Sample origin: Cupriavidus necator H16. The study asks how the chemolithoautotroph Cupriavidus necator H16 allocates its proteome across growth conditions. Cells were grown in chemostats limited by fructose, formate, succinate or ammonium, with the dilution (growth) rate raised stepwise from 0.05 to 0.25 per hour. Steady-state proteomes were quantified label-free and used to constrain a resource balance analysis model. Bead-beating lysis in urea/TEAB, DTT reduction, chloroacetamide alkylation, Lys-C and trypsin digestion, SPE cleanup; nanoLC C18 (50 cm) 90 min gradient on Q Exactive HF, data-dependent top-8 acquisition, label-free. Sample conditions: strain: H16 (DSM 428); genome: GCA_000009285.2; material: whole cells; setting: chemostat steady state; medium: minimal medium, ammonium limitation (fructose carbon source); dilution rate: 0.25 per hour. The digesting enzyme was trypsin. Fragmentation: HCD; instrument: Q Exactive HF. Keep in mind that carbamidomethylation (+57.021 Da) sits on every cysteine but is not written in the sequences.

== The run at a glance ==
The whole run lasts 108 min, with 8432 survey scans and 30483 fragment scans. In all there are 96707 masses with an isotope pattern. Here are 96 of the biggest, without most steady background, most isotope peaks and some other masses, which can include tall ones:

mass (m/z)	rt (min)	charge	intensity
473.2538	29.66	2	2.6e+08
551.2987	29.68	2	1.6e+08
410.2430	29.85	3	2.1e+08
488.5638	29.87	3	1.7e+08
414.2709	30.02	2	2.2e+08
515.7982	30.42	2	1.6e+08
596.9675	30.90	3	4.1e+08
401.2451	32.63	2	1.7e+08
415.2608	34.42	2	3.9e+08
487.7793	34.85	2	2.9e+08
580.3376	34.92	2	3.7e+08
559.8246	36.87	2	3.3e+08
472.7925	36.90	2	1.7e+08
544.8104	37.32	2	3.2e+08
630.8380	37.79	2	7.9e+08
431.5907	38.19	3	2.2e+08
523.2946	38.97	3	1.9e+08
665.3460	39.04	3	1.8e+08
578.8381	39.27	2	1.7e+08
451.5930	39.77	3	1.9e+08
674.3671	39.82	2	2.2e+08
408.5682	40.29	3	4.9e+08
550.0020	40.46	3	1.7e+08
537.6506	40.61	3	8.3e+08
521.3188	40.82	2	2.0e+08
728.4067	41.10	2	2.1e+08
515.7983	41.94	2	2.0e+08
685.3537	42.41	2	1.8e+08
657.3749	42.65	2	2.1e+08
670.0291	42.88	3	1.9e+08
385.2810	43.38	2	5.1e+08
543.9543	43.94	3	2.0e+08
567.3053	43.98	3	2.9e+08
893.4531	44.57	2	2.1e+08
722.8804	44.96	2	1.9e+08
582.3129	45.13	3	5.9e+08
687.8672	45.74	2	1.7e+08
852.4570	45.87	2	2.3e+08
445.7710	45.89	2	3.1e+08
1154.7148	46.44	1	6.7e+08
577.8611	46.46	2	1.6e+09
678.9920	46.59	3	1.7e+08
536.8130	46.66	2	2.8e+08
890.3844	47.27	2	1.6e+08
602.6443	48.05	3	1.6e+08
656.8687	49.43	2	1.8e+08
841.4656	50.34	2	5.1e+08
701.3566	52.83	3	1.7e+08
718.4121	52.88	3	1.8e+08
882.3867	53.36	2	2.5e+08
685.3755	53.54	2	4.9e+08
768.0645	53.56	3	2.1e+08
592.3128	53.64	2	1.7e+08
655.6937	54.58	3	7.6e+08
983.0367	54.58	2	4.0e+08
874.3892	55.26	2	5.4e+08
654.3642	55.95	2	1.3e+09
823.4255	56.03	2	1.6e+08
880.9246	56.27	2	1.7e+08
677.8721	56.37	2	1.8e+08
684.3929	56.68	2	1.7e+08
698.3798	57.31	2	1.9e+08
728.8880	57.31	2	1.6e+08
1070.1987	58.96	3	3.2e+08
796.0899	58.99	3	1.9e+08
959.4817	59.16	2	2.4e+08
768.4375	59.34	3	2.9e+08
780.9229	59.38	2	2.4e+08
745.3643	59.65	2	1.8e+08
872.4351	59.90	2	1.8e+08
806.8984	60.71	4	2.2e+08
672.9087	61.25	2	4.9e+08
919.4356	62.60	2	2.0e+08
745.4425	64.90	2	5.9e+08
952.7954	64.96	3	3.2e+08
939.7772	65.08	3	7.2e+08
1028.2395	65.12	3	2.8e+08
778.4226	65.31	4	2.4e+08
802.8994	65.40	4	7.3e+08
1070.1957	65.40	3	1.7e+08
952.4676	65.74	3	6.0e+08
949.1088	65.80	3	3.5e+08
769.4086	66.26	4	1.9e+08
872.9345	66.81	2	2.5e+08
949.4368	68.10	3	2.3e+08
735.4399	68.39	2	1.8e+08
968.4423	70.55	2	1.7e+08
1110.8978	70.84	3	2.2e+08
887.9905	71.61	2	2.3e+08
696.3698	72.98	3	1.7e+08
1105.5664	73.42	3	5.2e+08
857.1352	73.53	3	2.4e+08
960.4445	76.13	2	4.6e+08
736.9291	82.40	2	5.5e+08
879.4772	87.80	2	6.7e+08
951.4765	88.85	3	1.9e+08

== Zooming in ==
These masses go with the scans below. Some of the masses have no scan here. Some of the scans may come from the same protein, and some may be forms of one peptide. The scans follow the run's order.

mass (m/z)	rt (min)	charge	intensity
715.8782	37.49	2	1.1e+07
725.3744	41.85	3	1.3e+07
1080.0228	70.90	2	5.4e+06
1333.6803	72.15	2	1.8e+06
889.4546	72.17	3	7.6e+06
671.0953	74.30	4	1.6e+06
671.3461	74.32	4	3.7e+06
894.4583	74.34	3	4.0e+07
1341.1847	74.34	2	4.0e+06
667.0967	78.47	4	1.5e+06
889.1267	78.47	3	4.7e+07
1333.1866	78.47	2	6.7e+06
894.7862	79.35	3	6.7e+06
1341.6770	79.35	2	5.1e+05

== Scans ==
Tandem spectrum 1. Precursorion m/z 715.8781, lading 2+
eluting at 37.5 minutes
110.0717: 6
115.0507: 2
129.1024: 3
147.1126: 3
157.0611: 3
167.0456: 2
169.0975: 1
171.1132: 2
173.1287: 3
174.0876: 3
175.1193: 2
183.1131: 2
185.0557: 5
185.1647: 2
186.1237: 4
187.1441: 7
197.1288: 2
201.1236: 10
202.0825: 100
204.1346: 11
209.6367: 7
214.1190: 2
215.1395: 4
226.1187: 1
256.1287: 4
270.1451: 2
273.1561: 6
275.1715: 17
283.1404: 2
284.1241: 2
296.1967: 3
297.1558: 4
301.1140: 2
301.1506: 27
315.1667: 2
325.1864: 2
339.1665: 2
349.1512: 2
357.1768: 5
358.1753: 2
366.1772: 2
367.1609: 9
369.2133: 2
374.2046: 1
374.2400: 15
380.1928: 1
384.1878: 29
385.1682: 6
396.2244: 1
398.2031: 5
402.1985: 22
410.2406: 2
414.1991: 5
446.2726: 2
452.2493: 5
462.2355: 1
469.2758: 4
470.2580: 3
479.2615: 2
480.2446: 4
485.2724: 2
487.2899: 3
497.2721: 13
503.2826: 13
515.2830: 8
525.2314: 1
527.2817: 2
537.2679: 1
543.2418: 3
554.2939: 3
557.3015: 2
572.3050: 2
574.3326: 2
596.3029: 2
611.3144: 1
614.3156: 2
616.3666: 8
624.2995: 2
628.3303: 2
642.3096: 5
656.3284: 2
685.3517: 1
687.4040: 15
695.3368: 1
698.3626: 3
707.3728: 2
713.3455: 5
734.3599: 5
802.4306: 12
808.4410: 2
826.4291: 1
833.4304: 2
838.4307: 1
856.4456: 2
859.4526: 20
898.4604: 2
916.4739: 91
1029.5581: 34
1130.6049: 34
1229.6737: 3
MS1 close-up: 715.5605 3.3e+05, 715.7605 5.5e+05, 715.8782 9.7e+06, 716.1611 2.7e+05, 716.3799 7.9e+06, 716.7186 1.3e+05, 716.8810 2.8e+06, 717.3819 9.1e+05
Annotation: y1 147.1126, y2 204.1346, y3 275.1715, y4 374.2400, y5 503.2826, y6 616.3666, y7 687.4040, y8 802.4306, y9 859.4526, y10 916.4739, y11 1029.5581, y12 1130.6049, y13 1229.6737, b2 202.0825, b3 301.1506, b4 402.1985, b5 515.2830, b6 572.3050, y1-H2O 129.1024, y2-H2O 186.1237, y5-H2O 485.2724, y10-H2O 898.4604, b2-NH3 185.0557, b3-H2O 283.1404, b3-NH3 284.1241, b4-H2O 384.1878, b4-NH3 385.1682, b5-H2O 497.2721, b6-H2O 554.2939, b7-H2O 611.3144, a2 174.0876, a3 273.1561, a4 374.2046, a5 487.2899, int(GG) 115.0507, int(LG) 171.1132, int(VT-CO) 173.1287, int(VT-H2O) 183.1131, int(TL-CO) 187.1441, int(TL-H2O) 197.1288, int(VT) 201.1236, int(NV) 214.1190, int(TL) 215.1395, int(NVT-H2O) 297.1558, int(GGN[+0.9840]A) 301.1140, int(NVT) 315.1667, int(GN[+0.9840]AI) 357.1768
Best candidate: SNVTLGGN[+0.9840]AIEVAGK (high)

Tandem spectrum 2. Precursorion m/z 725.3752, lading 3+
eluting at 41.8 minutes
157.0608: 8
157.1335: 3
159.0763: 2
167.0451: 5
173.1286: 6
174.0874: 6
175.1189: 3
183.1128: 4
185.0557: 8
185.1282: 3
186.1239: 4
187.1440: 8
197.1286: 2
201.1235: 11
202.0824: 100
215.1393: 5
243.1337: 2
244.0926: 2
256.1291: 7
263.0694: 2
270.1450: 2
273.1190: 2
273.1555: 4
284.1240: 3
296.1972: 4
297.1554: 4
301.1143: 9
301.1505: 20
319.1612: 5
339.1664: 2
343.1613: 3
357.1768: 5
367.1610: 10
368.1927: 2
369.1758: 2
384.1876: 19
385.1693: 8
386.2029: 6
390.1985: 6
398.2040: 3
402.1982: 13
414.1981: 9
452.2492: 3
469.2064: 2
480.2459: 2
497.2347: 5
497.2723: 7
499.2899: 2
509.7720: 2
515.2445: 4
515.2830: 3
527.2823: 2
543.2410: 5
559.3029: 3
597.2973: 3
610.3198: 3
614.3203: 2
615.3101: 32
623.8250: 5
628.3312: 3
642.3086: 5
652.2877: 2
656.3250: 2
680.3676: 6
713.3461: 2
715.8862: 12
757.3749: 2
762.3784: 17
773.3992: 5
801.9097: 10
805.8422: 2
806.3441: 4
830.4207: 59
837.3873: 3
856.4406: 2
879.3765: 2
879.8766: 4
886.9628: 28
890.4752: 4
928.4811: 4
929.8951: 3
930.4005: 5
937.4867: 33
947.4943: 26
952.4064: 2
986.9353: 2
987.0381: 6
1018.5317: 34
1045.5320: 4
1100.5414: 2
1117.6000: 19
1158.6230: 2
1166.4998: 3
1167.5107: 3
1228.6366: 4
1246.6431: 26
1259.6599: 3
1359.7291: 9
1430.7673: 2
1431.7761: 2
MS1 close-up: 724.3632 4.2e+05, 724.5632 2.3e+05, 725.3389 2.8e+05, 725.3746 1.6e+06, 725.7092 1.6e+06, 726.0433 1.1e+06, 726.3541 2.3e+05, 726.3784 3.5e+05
Against scan 1, this peptide measures about 743.36 Da heavier. Recurring here: scan 1's b2, b3, b4 and b5. Shifted by that mass: that scan's y1 to 890.4752 (y8 here), y2 to 947.4943 (y9 here), y3 to 1018.5317 (y10 here), y4 to 1117.6000 (y11 here), y5 to 1246.6431 (y12 here).
Annotation: y3 319.1612, y4 390.1985, y6 615.3101, y7 762.3784, y8 890.4752, y9 947.4943, y10 1018.5317, y10^2 509.7720, y11 1117.6000, y11^2 559.3029, y12 1246.6431, y12^2 623.8250, y13 1359.7291, y13^2 680.3676, y14 1430.7673, y14^2 715.8862, y15^2 773.3992, y16^2 801.9097, y17^2 830.4207, y18^2 886.9628, y19^2 937.4867, b2 202.0824, b3 301.1505, b4 402.1982, b5 515.2830, b10 928.4811, y6-H2O 597.2973, y12-H2O 1228.6366, b2-NH3 185.0557, b3-NH3 284.1240, b4-H2O 384.1876, b4-NH3 385.1693, b5-H2O 497.2723, a2 174.0874, a3 273.1555, int(AI-CO) 157.1335, int(VT-CO) 173.1286, int(VT-H2O) 183.1128, int(AI) 185.1282, int(GK) 186.1239, int(TL-CO) 187.1440, int(TL-H2O) 197.1286, int(VT) 201.1235, int(TL) 215.1393, int(IE) 243.1337, int(GN[+0.9840]A) 244.0926, int(PQA) 297.1554, int(GGN[+0.9840]A) 301.1143, int(LGGN[+0.9840]) 343.1613, int(GN[+0.9840]AI) 357.1768, int(PQAGD) 469.2064, y14+i 1431.7761
Best candidate: SNVTLGGN[+0.9840]AIEVAGKFPQAGDK (high)

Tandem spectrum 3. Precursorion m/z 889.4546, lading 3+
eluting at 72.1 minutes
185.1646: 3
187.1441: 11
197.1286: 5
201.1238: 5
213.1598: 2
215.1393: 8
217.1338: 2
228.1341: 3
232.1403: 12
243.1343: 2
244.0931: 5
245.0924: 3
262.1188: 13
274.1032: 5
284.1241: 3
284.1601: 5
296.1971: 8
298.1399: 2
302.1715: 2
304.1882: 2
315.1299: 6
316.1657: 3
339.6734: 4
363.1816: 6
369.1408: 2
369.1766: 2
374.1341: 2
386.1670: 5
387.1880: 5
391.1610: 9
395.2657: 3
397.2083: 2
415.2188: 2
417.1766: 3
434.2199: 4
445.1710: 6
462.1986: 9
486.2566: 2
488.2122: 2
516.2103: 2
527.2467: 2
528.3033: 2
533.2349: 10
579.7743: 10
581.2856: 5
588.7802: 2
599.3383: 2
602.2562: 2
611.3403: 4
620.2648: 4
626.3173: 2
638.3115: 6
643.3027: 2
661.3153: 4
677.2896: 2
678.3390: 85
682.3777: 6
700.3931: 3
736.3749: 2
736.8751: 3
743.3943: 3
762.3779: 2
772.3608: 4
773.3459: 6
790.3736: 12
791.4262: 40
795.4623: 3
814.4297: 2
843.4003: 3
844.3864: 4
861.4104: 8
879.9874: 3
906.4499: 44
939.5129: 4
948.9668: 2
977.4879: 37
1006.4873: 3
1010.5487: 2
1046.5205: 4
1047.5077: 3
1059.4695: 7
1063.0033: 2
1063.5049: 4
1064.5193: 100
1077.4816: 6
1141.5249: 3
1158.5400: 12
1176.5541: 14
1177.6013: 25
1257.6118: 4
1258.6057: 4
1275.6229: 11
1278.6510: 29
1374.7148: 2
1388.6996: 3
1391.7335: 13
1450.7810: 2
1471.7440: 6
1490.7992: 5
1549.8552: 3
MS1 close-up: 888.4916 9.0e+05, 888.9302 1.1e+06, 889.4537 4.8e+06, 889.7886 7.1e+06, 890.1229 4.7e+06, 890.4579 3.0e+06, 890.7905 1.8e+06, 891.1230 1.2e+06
Annotation: y2 232.1403, y3 363.1816, y4 434.2199, y5 581.2856, y6 678.3390, y6^2 339.6734, y7 791.4262, y8 906.4499, y9 977.4879, y10 1064.5193, y11 1177.6013, y12 1278.6510, y13 1391.7335, y14 1490.7992, b2 262.1188, b3 391.1610, b4 462.1986, b5 533.2349, b6 620.2648, b7 677.2896, b8 790.3736, b9 861.4104, b11 1077.4816, b12 1176.5541, b13 1275.6229, b14 1388.6996, y6-NH3 661.3153, y13-NH3 1374.7148, b2-NH3 245.0924, b3-NH3 374.1341, b4-NH3 445.1710, b5-NH3 516.2103, b6-H2O 602.2562, b8-H2O 772.3608, b8-NH3 773.3459, b9-H2O 843.4003, b9-NH3 844.3864, b11-H2O 1059.4695, b12-H2O 1158.5400, b13-H2O 1257.6118, b13-NH3 1258.6057, b15-H2O 1471.7440, a8 762.3779, int(VL-CO) 185.1646, int(LT-CO) 187.1441, int(LT-H2O) 197.1286, int(TV) 201.1238, int(VL) 213.1598, int(LT) 215.1393, int(NE) 244.0931, int(SAD) 274.1032, int(TIS-H2O) 284.1601, int(TIS) 302.1715, int(NEA) 315.1299, int(PFA) 316.1657, int(NEAA) 386.1670, int(AN[+0.9840]TV) 387.1880, int(ADLP) 397.2083, int(N[+0.9840]TVV) 415.2188
Best candidate: FNEAASGLAN[+0.9840]TVVLTISADLPFAMGR (fairly high)

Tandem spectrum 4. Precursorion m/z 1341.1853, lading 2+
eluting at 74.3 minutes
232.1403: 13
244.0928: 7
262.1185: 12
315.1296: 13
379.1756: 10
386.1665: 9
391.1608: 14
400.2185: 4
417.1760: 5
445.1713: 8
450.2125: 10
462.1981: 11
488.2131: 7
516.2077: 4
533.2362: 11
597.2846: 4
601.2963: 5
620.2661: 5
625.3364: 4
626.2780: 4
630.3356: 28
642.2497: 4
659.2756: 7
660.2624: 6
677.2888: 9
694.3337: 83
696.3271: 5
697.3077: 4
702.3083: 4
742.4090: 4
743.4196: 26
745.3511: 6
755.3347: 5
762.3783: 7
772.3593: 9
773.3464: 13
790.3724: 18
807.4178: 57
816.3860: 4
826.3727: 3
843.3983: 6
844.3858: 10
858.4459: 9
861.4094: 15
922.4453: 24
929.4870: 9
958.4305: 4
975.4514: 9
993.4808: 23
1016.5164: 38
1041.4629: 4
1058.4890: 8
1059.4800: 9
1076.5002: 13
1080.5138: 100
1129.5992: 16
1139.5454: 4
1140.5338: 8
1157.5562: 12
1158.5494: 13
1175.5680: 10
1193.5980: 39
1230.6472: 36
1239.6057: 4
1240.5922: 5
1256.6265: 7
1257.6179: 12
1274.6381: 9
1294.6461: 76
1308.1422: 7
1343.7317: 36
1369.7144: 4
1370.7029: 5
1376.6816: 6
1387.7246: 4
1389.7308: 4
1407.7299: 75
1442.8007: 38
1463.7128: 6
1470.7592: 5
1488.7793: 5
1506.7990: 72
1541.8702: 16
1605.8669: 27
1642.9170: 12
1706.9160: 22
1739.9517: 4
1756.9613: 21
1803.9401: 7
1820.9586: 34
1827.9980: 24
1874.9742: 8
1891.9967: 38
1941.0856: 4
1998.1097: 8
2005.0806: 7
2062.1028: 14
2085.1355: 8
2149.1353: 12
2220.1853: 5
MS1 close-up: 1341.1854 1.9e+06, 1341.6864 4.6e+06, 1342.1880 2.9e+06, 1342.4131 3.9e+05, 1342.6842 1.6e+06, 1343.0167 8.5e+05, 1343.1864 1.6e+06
Against scan 3, the neutral mass is about 15.01 Da heavier. The peaks in common include scan 3's b3, b4, b5, b6, b7, b8, b9 and y2.
Annotation: y2 232.1403, y3 379.1756, y4 450.2125, y5 597.2846, y6 694.3337, y7 807.4178, y8 922.4453, y9 993.4808, y10 1080.5138, y11 1193.5980, y12 1294.6461, y13 1407.7299, y14 1506.7990, y15 1605.8669, y16 1706.9160, y17 1820.9586, y18 1891.9967, y19 2005.0806, y20 2062.1028, y21 2149.1353, y22 2220.1853, b2 262.1185, b3 391.1608, b4 462.1981, b5 533.2362, b6 620.2661, b7 677.2888, b8 790.3724, b9 861.4094, b10 975.4514, b11 1076.5002, b12 1175.5680, b13 1274.6381, b14 1387.7246, b15 1488.7793, y6-CH4SO 630.3356, y7-CH4SO 743.4196, y8-CH4SO 858.4459, y9-CH4SO 929.4870, y10-CH4SO 1016.5164, y11-CH4SO 1129.5992, y12-CH4SO 1230.6472, y13-CH4SO 1343.7317, y13-H2O 1389.7308, y14-CH4SO 1442.8007, y15-CH4SO 1541.8702, y16-CH4SO 1642.9170, y17-CH4SO 1756.9613, y17-NH3 1803.9401, y18-CH4SO 1827.9980, y19-CH4SO 1941.0856, y20-CH4SO 1998.1097, y21-CH4SO 2085.1355, b4-NH3 445.1713, b5-NH3 516.2077, b7-H2O 659.2756, b7-NH3 660.2624, b8-H2O 772.3593, b8-NH3 773.3464, b9-H2O 843.3983, b9-NH3 844.3858, b10-NH3 958.4305, b11-H2O 1058.4890, b11-NH3 1059.4800, b12-H2O 1157.5562, b12-NH3 1158.5494, b13-H2O 1256.6265, b13-NH3 1257.6179, b14-H2O 1369.7144, b14-NH3 1370.7029, b15-H2O 1470.7592, a8 762.3783, int(NE) 244.0928, int(NEA) 315.1296, int(NEAA) 386.1665, int(LANT) 400.2185
Best candidate: FNEAASGLANTVVLTISADLPFAM[+15.9949]GR (high)

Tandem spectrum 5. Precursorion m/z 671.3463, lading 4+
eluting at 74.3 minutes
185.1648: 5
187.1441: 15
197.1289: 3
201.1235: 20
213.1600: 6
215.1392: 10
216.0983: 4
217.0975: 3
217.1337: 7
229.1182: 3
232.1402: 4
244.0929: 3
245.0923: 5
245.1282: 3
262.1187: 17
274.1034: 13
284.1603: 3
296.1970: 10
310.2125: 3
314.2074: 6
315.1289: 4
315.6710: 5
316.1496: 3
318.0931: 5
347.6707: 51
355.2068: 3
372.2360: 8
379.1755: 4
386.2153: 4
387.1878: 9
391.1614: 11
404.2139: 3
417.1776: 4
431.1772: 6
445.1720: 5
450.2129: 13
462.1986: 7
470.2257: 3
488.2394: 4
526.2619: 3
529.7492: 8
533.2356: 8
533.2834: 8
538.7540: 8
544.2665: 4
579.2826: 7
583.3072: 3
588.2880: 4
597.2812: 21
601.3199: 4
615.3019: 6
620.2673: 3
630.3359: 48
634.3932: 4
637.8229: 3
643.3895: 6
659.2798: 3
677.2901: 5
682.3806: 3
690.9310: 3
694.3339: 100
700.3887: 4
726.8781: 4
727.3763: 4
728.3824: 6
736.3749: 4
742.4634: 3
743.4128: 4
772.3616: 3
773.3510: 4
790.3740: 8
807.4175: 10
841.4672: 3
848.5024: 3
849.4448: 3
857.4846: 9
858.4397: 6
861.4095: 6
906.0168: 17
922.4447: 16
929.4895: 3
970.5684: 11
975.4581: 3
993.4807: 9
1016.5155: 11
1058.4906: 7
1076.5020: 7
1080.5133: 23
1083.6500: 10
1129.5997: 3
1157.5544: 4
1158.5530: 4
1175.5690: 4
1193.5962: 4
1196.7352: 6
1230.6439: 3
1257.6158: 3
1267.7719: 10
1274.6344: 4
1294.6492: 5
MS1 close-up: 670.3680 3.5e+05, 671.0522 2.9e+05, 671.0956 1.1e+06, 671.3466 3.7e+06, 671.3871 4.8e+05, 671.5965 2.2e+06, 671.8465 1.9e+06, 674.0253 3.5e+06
Annotation: y2 232.1402, y3 379.1755, y4 450.2129, y5 597.2812, y6 694.3339, y6^2 347.6707, y7 807.4175, y7^2 404.2139, y8 922.4447, y9 993.4807, y10 1080.5133, y11 1193.5962, y12 1294.6492, b2 262.1187, b3 391.1614, b4 462.1986, b5 533.2356, b6 620.2673, b7 677.2901, b8 790.3740, b9 861.4095, b10 975.4581, b11 1076.5020, b12 1175.5690, b13 1274.6344, y4-CH4SO 386.2153, y4-NH3^2 217.0975, y5-CH4SO 533.2834, y6-CH4SO 630.3359, y6-CH4SO^2 315.6710, y9-CH4SO 929.4895, y9-H2O^2 488.2394, y10-CH4SO 1016.5155, y11-CH4SO 1129.5997, y12-CH4SO 1230.6439, b2-NH3 245.0923, b4-NH3 445.1720, b7-H2O 659.2798, b8-H2O 772.3616, b8-NH3 773.3510, b11-H2O 1058.4906, b12-H2O 1157.5544, b12-NH3 1158.5530, b13-NH3 1257.6158, int(VL-CO) 185.1648, int(LT-CO) 187.1441, int(LT-H2O) 197.1289, int(TV) 201.1235, int(VL) 213.1600, int(LT) 215.1392, int(NT) 216.0983, int(PF-CO) 217.1337, int(DL) 229.1182, int(NE) 244.0929, int(PF) 245.1282, int(SAD) 274.1034, int(VLT-H2O) 296.1970, int(VLT) 314.2074, int(NEA) 315.1289, int(ISAD) 387.1878
Best candidate: FNEAASGLANTVVLTISADLPFAM[+15.9949]GR with an M+1 precursor (high)

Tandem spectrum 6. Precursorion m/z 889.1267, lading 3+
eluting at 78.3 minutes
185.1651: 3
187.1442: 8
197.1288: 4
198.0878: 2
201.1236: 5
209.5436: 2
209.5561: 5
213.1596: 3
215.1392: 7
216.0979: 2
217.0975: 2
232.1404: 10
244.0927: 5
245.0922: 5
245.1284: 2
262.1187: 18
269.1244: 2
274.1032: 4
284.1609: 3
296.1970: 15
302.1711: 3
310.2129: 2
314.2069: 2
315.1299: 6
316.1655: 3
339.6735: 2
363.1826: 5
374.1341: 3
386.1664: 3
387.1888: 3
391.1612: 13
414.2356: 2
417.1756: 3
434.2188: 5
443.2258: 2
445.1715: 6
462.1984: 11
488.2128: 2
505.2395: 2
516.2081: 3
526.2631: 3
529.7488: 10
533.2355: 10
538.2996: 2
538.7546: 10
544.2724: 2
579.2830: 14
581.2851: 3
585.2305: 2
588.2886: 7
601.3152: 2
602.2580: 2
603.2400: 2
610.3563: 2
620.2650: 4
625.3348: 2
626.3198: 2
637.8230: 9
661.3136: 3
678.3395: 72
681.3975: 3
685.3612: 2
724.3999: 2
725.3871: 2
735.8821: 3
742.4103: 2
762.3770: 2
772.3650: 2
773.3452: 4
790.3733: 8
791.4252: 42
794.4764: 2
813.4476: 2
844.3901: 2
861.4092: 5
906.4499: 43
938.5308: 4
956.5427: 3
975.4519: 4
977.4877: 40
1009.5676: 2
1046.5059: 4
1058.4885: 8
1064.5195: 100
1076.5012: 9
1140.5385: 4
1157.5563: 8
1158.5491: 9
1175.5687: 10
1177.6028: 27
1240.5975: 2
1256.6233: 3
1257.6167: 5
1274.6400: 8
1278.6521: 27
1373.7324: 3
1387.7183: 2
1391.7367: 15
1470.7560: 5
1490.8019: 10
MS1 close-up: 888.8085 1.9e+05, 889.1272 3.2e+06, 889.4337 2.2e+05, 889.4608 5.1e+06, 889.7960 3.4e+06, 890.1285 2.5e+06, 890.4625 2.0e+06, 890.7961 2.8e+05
Against scan 3, the neutral mass is about 0.98 Da lighter. The peaks in common include that scan's y7, y8, y9, y10, y11, y12, y13 and y14. Moved by the same mass: scan 3's b11 to 1076.5012, b12 to 1175.5687, b13 to 1274.6400, b14 to 1387.7183.
Annotation: y2 232.1404, y3 363.1826, y4 434.2188, y5 581.2851, y6 678.3395, y6^2 339.6735, y7 791.4252, y8 906.4499, y9 977.4877, y10 1064.5195, y11 1177.6028, y12 1278.6521, y13 1391.7367, y14 1490.8019, b2 262.1187, b3 391.1612, b4 462.1984, b5 533.2355, b6 620.2650, b8 790.3733, b9 861.4092, b10 975.4519, b11 1076.5012, b12 1175.5687, b13 1274.6400, b14 1387.7183, y6-NH3 661.3136, y10-H2O 1046.5059, y13-H2O 1373.7324, b2-NH3 245.0922, b3-NH3 374.1341, b4-NH3 445.1715, b5-NH3 516.2081, b6-H2O 602.2580, b6-NH3 603.2400, b8-H2O 772.3650, b8-NH3 773.3452, b9-NH3 844.3901, b11-H2O 1058.4885, b12-H2O 1157.5563, b12-NH3 1158.5491, b13-H2O 1256.6233, b13-NH3 1257.6167, b15-H2O 1470.7560, a5 505.2395, a8 762.3770, int(VL-CO) 185.1651, int(LT-CO) 187.1442, int(LT-H2O) 197.1288, int(NT-H2O) 198.0878, int(TV) 201.1236, int(VL) 213.1596, int(LT) 215.1392, int(NT) 216.0979, int(NE) 244.0927, int(PF) 245.1284, int(SAD) 274.1032, int(TIS-H2O) 284.1609, int(VLT-H2O) 296.1970, int(TIS) 302.1711, int(VLT) 314.2069, int(NEA) 315.1299, int(PFA) 316.1655, int(NEAA) 386.1664, int(ISAD) 387.1888, int(NTVV) 414.2356
Best candidate: FNEAASGLANTVVLTISADLPFAMGR (high)

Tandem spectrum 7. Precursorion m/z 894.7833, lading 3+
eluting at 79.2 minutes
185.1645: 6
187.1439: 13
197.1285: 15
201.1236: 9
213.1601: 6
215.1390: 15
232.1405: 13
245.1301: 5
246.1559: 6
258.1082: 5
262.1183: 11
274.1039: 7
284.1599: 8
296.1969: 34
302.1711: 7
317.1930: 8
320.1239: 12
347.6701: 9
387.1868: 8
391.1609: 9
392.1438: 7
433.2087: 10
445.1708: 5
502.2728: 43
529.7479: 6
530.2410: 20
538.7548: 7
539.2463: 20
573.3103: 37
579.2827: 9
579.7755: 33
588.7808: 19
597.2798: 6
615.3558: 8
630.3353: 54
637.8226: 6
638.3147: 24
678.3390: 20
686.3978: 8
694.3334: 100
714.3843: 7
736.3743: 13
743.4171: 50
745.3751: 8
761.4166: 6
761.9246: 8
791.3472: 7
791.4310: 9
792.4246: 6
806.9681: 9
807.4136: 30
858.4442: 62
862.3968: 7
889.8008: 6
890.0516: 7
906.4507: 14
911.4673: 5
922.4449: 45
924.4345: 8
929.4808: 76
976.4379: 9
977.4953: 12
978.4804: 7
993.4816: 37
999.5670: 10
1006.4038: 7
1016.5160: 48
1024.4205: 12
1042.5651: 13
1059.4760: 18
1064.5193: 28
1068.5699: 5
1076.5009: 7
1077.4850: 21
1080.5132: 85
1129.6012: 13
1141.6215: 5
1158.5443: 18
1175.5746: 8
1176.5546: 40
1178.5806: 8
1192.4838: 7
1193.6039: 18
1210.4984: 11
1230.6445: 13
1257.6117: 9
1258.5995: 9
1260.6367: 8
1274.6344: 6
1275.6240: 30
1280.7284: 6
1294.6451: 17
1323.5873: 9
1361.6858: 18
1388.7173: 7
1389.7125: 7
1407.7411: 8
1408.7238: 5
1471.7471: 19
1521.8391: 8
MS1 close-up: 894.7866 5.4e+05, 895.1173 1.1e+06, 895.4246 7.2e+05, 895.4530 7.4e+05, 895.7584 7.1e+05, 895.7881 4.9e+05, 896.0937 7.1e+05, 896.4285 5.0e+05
Against scan 4, the neutral mass is about 0.97 Da heavier. Recurring here: scan 4's y6, y7, y8, y9, y10, y11, y12 and y13. Moved by the same mass: that scan's b9 to 862.3968, b10 to 976.4379, b11 to 1077.4850, b12 to 1176.5546, b13 to 1275.6240.
Annotation: y2 232.1405, y5 597.2798, y6 694.3334, y6^2 347.6701, y7 807.4136, y8 922.4449, y9 993.4816, y10 1080.5132, y11 1193.6039, y12 1294.6451, y13 1407.7411, b3 392.1438, b9 862.3968, b10 976.4379, b11 1077.4850, b12 1176.5546, b13 1275.6240, b14 1388.7173, y6-CH4SO 630.3353, y7-CH4SO 743.4171, y8-CH4SO 858.4442, y9-CH4SO 929.4808, y10-CH4SO 1016.5160, y11-CH4SO 1129.6012, y12-CH4SO 1230.6445, y13-H2O 1389.7125, b4-H2O 445.1708, b11-H2O 1059.4760, b12-H2O 1158.5443, b13-H2O 1257.6117, b13-NH3 1258.5995, b15-H2O 1471.7471, int(SAD) 274.1039, int(TIS-H2O) 284.1599, int(TIS) 302.1711, int(ISAD) 387.1868
Best candidate: FN[+0.9840]EAASGLANTVVLTISADLPFAM[+15.9949]GR (low); FNEAASGLAN[+0.9840]TVVLTISADLPFAM[+15.9949]GR (very low)
Localization is not certain.

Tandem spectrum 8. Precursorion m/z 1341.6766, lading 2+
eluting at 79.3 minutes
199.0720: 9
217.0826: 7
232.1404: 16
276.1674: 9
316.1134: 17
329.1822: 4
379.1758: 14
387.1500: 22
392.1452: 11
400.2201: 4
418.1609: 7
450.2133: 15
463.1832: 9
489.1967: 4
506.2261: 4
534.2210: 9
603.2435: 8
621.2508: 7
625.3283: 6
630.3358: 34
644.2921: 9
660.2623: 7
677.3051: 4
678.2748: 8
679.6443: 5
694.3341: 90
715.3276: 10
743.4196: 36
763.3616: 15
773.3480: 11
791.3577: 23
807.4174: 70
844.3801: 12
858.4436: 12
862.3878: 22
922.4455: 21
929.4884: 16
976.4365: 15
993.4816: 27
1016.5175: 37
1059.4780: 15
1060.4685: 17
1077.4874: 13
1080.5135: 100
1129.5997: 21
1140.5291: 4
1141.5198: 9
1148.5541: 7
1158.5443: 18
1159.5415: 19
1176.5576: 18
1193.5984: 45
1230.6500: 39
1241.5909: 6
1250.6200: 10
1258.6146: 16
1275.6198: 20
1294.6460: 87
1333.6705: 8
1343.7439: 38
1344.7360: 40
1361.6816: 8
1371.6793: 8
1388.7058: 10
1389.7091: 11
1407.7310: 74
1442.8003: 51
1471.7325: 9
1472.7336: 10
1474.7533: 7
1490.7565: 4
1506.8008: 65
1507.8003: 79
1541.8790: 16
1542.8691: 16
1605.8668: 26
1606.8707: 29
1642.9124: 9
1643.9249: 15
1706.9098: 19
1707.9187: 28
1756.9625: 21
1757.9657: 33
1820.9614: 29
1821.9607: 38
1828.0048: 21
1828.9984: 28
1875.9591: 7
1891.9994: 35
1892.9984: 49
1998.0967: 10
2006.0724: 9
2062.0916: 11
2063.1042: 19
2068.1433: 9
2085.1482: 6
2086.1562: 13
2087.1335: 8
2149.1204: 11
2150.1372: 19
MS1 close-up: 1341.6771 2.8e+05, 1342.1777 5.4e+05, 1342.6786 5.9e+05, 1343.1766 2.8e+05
Compared with scan 4, this peptide measures about 0.98 Da heavier. Shared peaks include that scan's y13, y14, y15, y16, y17, y18, y20 and y21. Moved by the same mass: scan 4's b3 to 392.1452, b4 to 463.1832, b5 to 534.2210, b6 to 621.2508, b7 to 678.2748.
Annotation: y2 232.1404, y3 379.1758, y4 450.2133, y6 694.3341, y7 807.4174, y8 922.4455, y9 993.4816, y10 1080.5135, y11 1193.5984, y12 1294.6460, y13 1407.7310, y14 1506.8008, y15 1605.8668, y16 1706.9098, y17 1820.9614, y18 1891.9994, y20 2062.0916, y21 2149.1204, b3 392.1452, b4 463.1832, b5 534.2210, b6 621.2508, b7 678.2748, b8 791.3577, b9 862.3878, b10 976.4365, b11 1077.4874, b12 1176.5576, b13 1275.6198, b14 1388.7058, y6-CH4SO 630.3358, y6-NH3 677.3051, y7-CH4SO 743.4196, y8-CH4SO 858.4436, y9-CH4SO 929.4884, y10-CH4SO 1016.5175, y11-CH4SO 1129.5997, y12-CH4SO 1230.6500, y13-H2O 1389.7091, y14-CH4SO 1442.8003, y16-CH4SO 1642.9124, y17-CH4SO 1756.9625, y18-CH4SO 1828.0048, y20-CH4SO 1998.0967, b6-H2O 603.2435, b7-H2O 660.2623, b8-H2O 773.3480, b9-H2O 844.3801, b11-H2O 1059.4780, b12-H2O 1158.5443, b14-NH3 1371.6793, b15-H2O 1471.7325, b15-NH3 1472.7336, a5 506.2261, a8 763.3616, a12 1148.5541, int(N[+0.9840]EA) 316.1134, int(ASGL) 329.1822, int(N[+0.9840]EAA) 387.1500, int(LANT) 400.2201, b12-H2O+i 1159.5415, y14+i 1507.8003, y15+i 1606.8707, y16-CH4SO+i 1643.9249, y16+i 1707.9187, y17-CH4SO+i 1757.9657, y17+i 1821.9607, y18-CH4SO+i 1828.9984, y18+i 1892.9984, y20+i 2063.1042, y21+i 2150.1372
Best candidate: FN[+0.9840]EAASGLANTVVLTISADLPFAM[+15.9949]GR (high)

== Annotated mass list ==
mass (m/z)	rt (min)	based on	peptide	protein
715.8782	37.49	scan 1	SNVTLGGN[+0.9840]AIEVAGK	tpx
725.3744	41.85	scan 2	SNVTLGGN[+0.9840]AIEVAGKFPQAGDK	tpx
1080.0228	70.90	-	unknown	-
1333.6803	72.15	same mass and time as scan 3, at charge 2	FNEAASGLAN[+0.9840]TVVLTISADLPFAMGR	tpx
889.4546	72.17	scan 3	FNEAASGLAN[+0.9840]TVVLTISADLPFAMGR	tpx
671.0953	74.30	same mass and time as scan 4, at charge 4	FNEAASGLANTVVLTISADLPFAM[+15.9949]GR	tpx
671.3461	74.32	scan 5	FNEAASGLANTVVLTISADLPFAM[+15.9949]GR with an M+1 precursor	tpx
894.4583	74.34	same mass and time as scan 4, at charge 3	FNEAASGLANTVVLTISADLPFAM[+15.9949]GR	tpx
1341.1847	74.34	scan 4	FNEAASGLANTVVLTISADLPFAM[+15.9949]GR	tpx
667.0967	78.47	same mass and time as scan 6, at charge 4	FNEAASGLANTVVLTISADLPFAMGR	tpx
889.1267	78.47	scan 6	FNEAASGLANTVVLTISADLPFAMGR	tpx
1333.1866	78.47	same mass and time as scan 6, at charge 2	FNEAASGLANTVVLTISADLPFAMGR	tpx
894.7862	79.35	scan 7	FN[+0.9840]EAASGLANTVVLTISADLPFAM[+15.9949]GR (uncertain)	tpx, if the peptide is right
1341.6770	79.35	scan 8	FN[+0.9840]EAASGLANTVVLTISADLPFAM[+15.9949]GR	tpx

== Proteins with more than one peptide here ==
- Scans 1, 2, 3, 4, 5, 6 and 8: 3 peptides of Thiol peroxidase (tpx, Q0K6X1). These scans cover residues 2-23 and 67-92 of its 166 residues. Scan 7 may belong here too.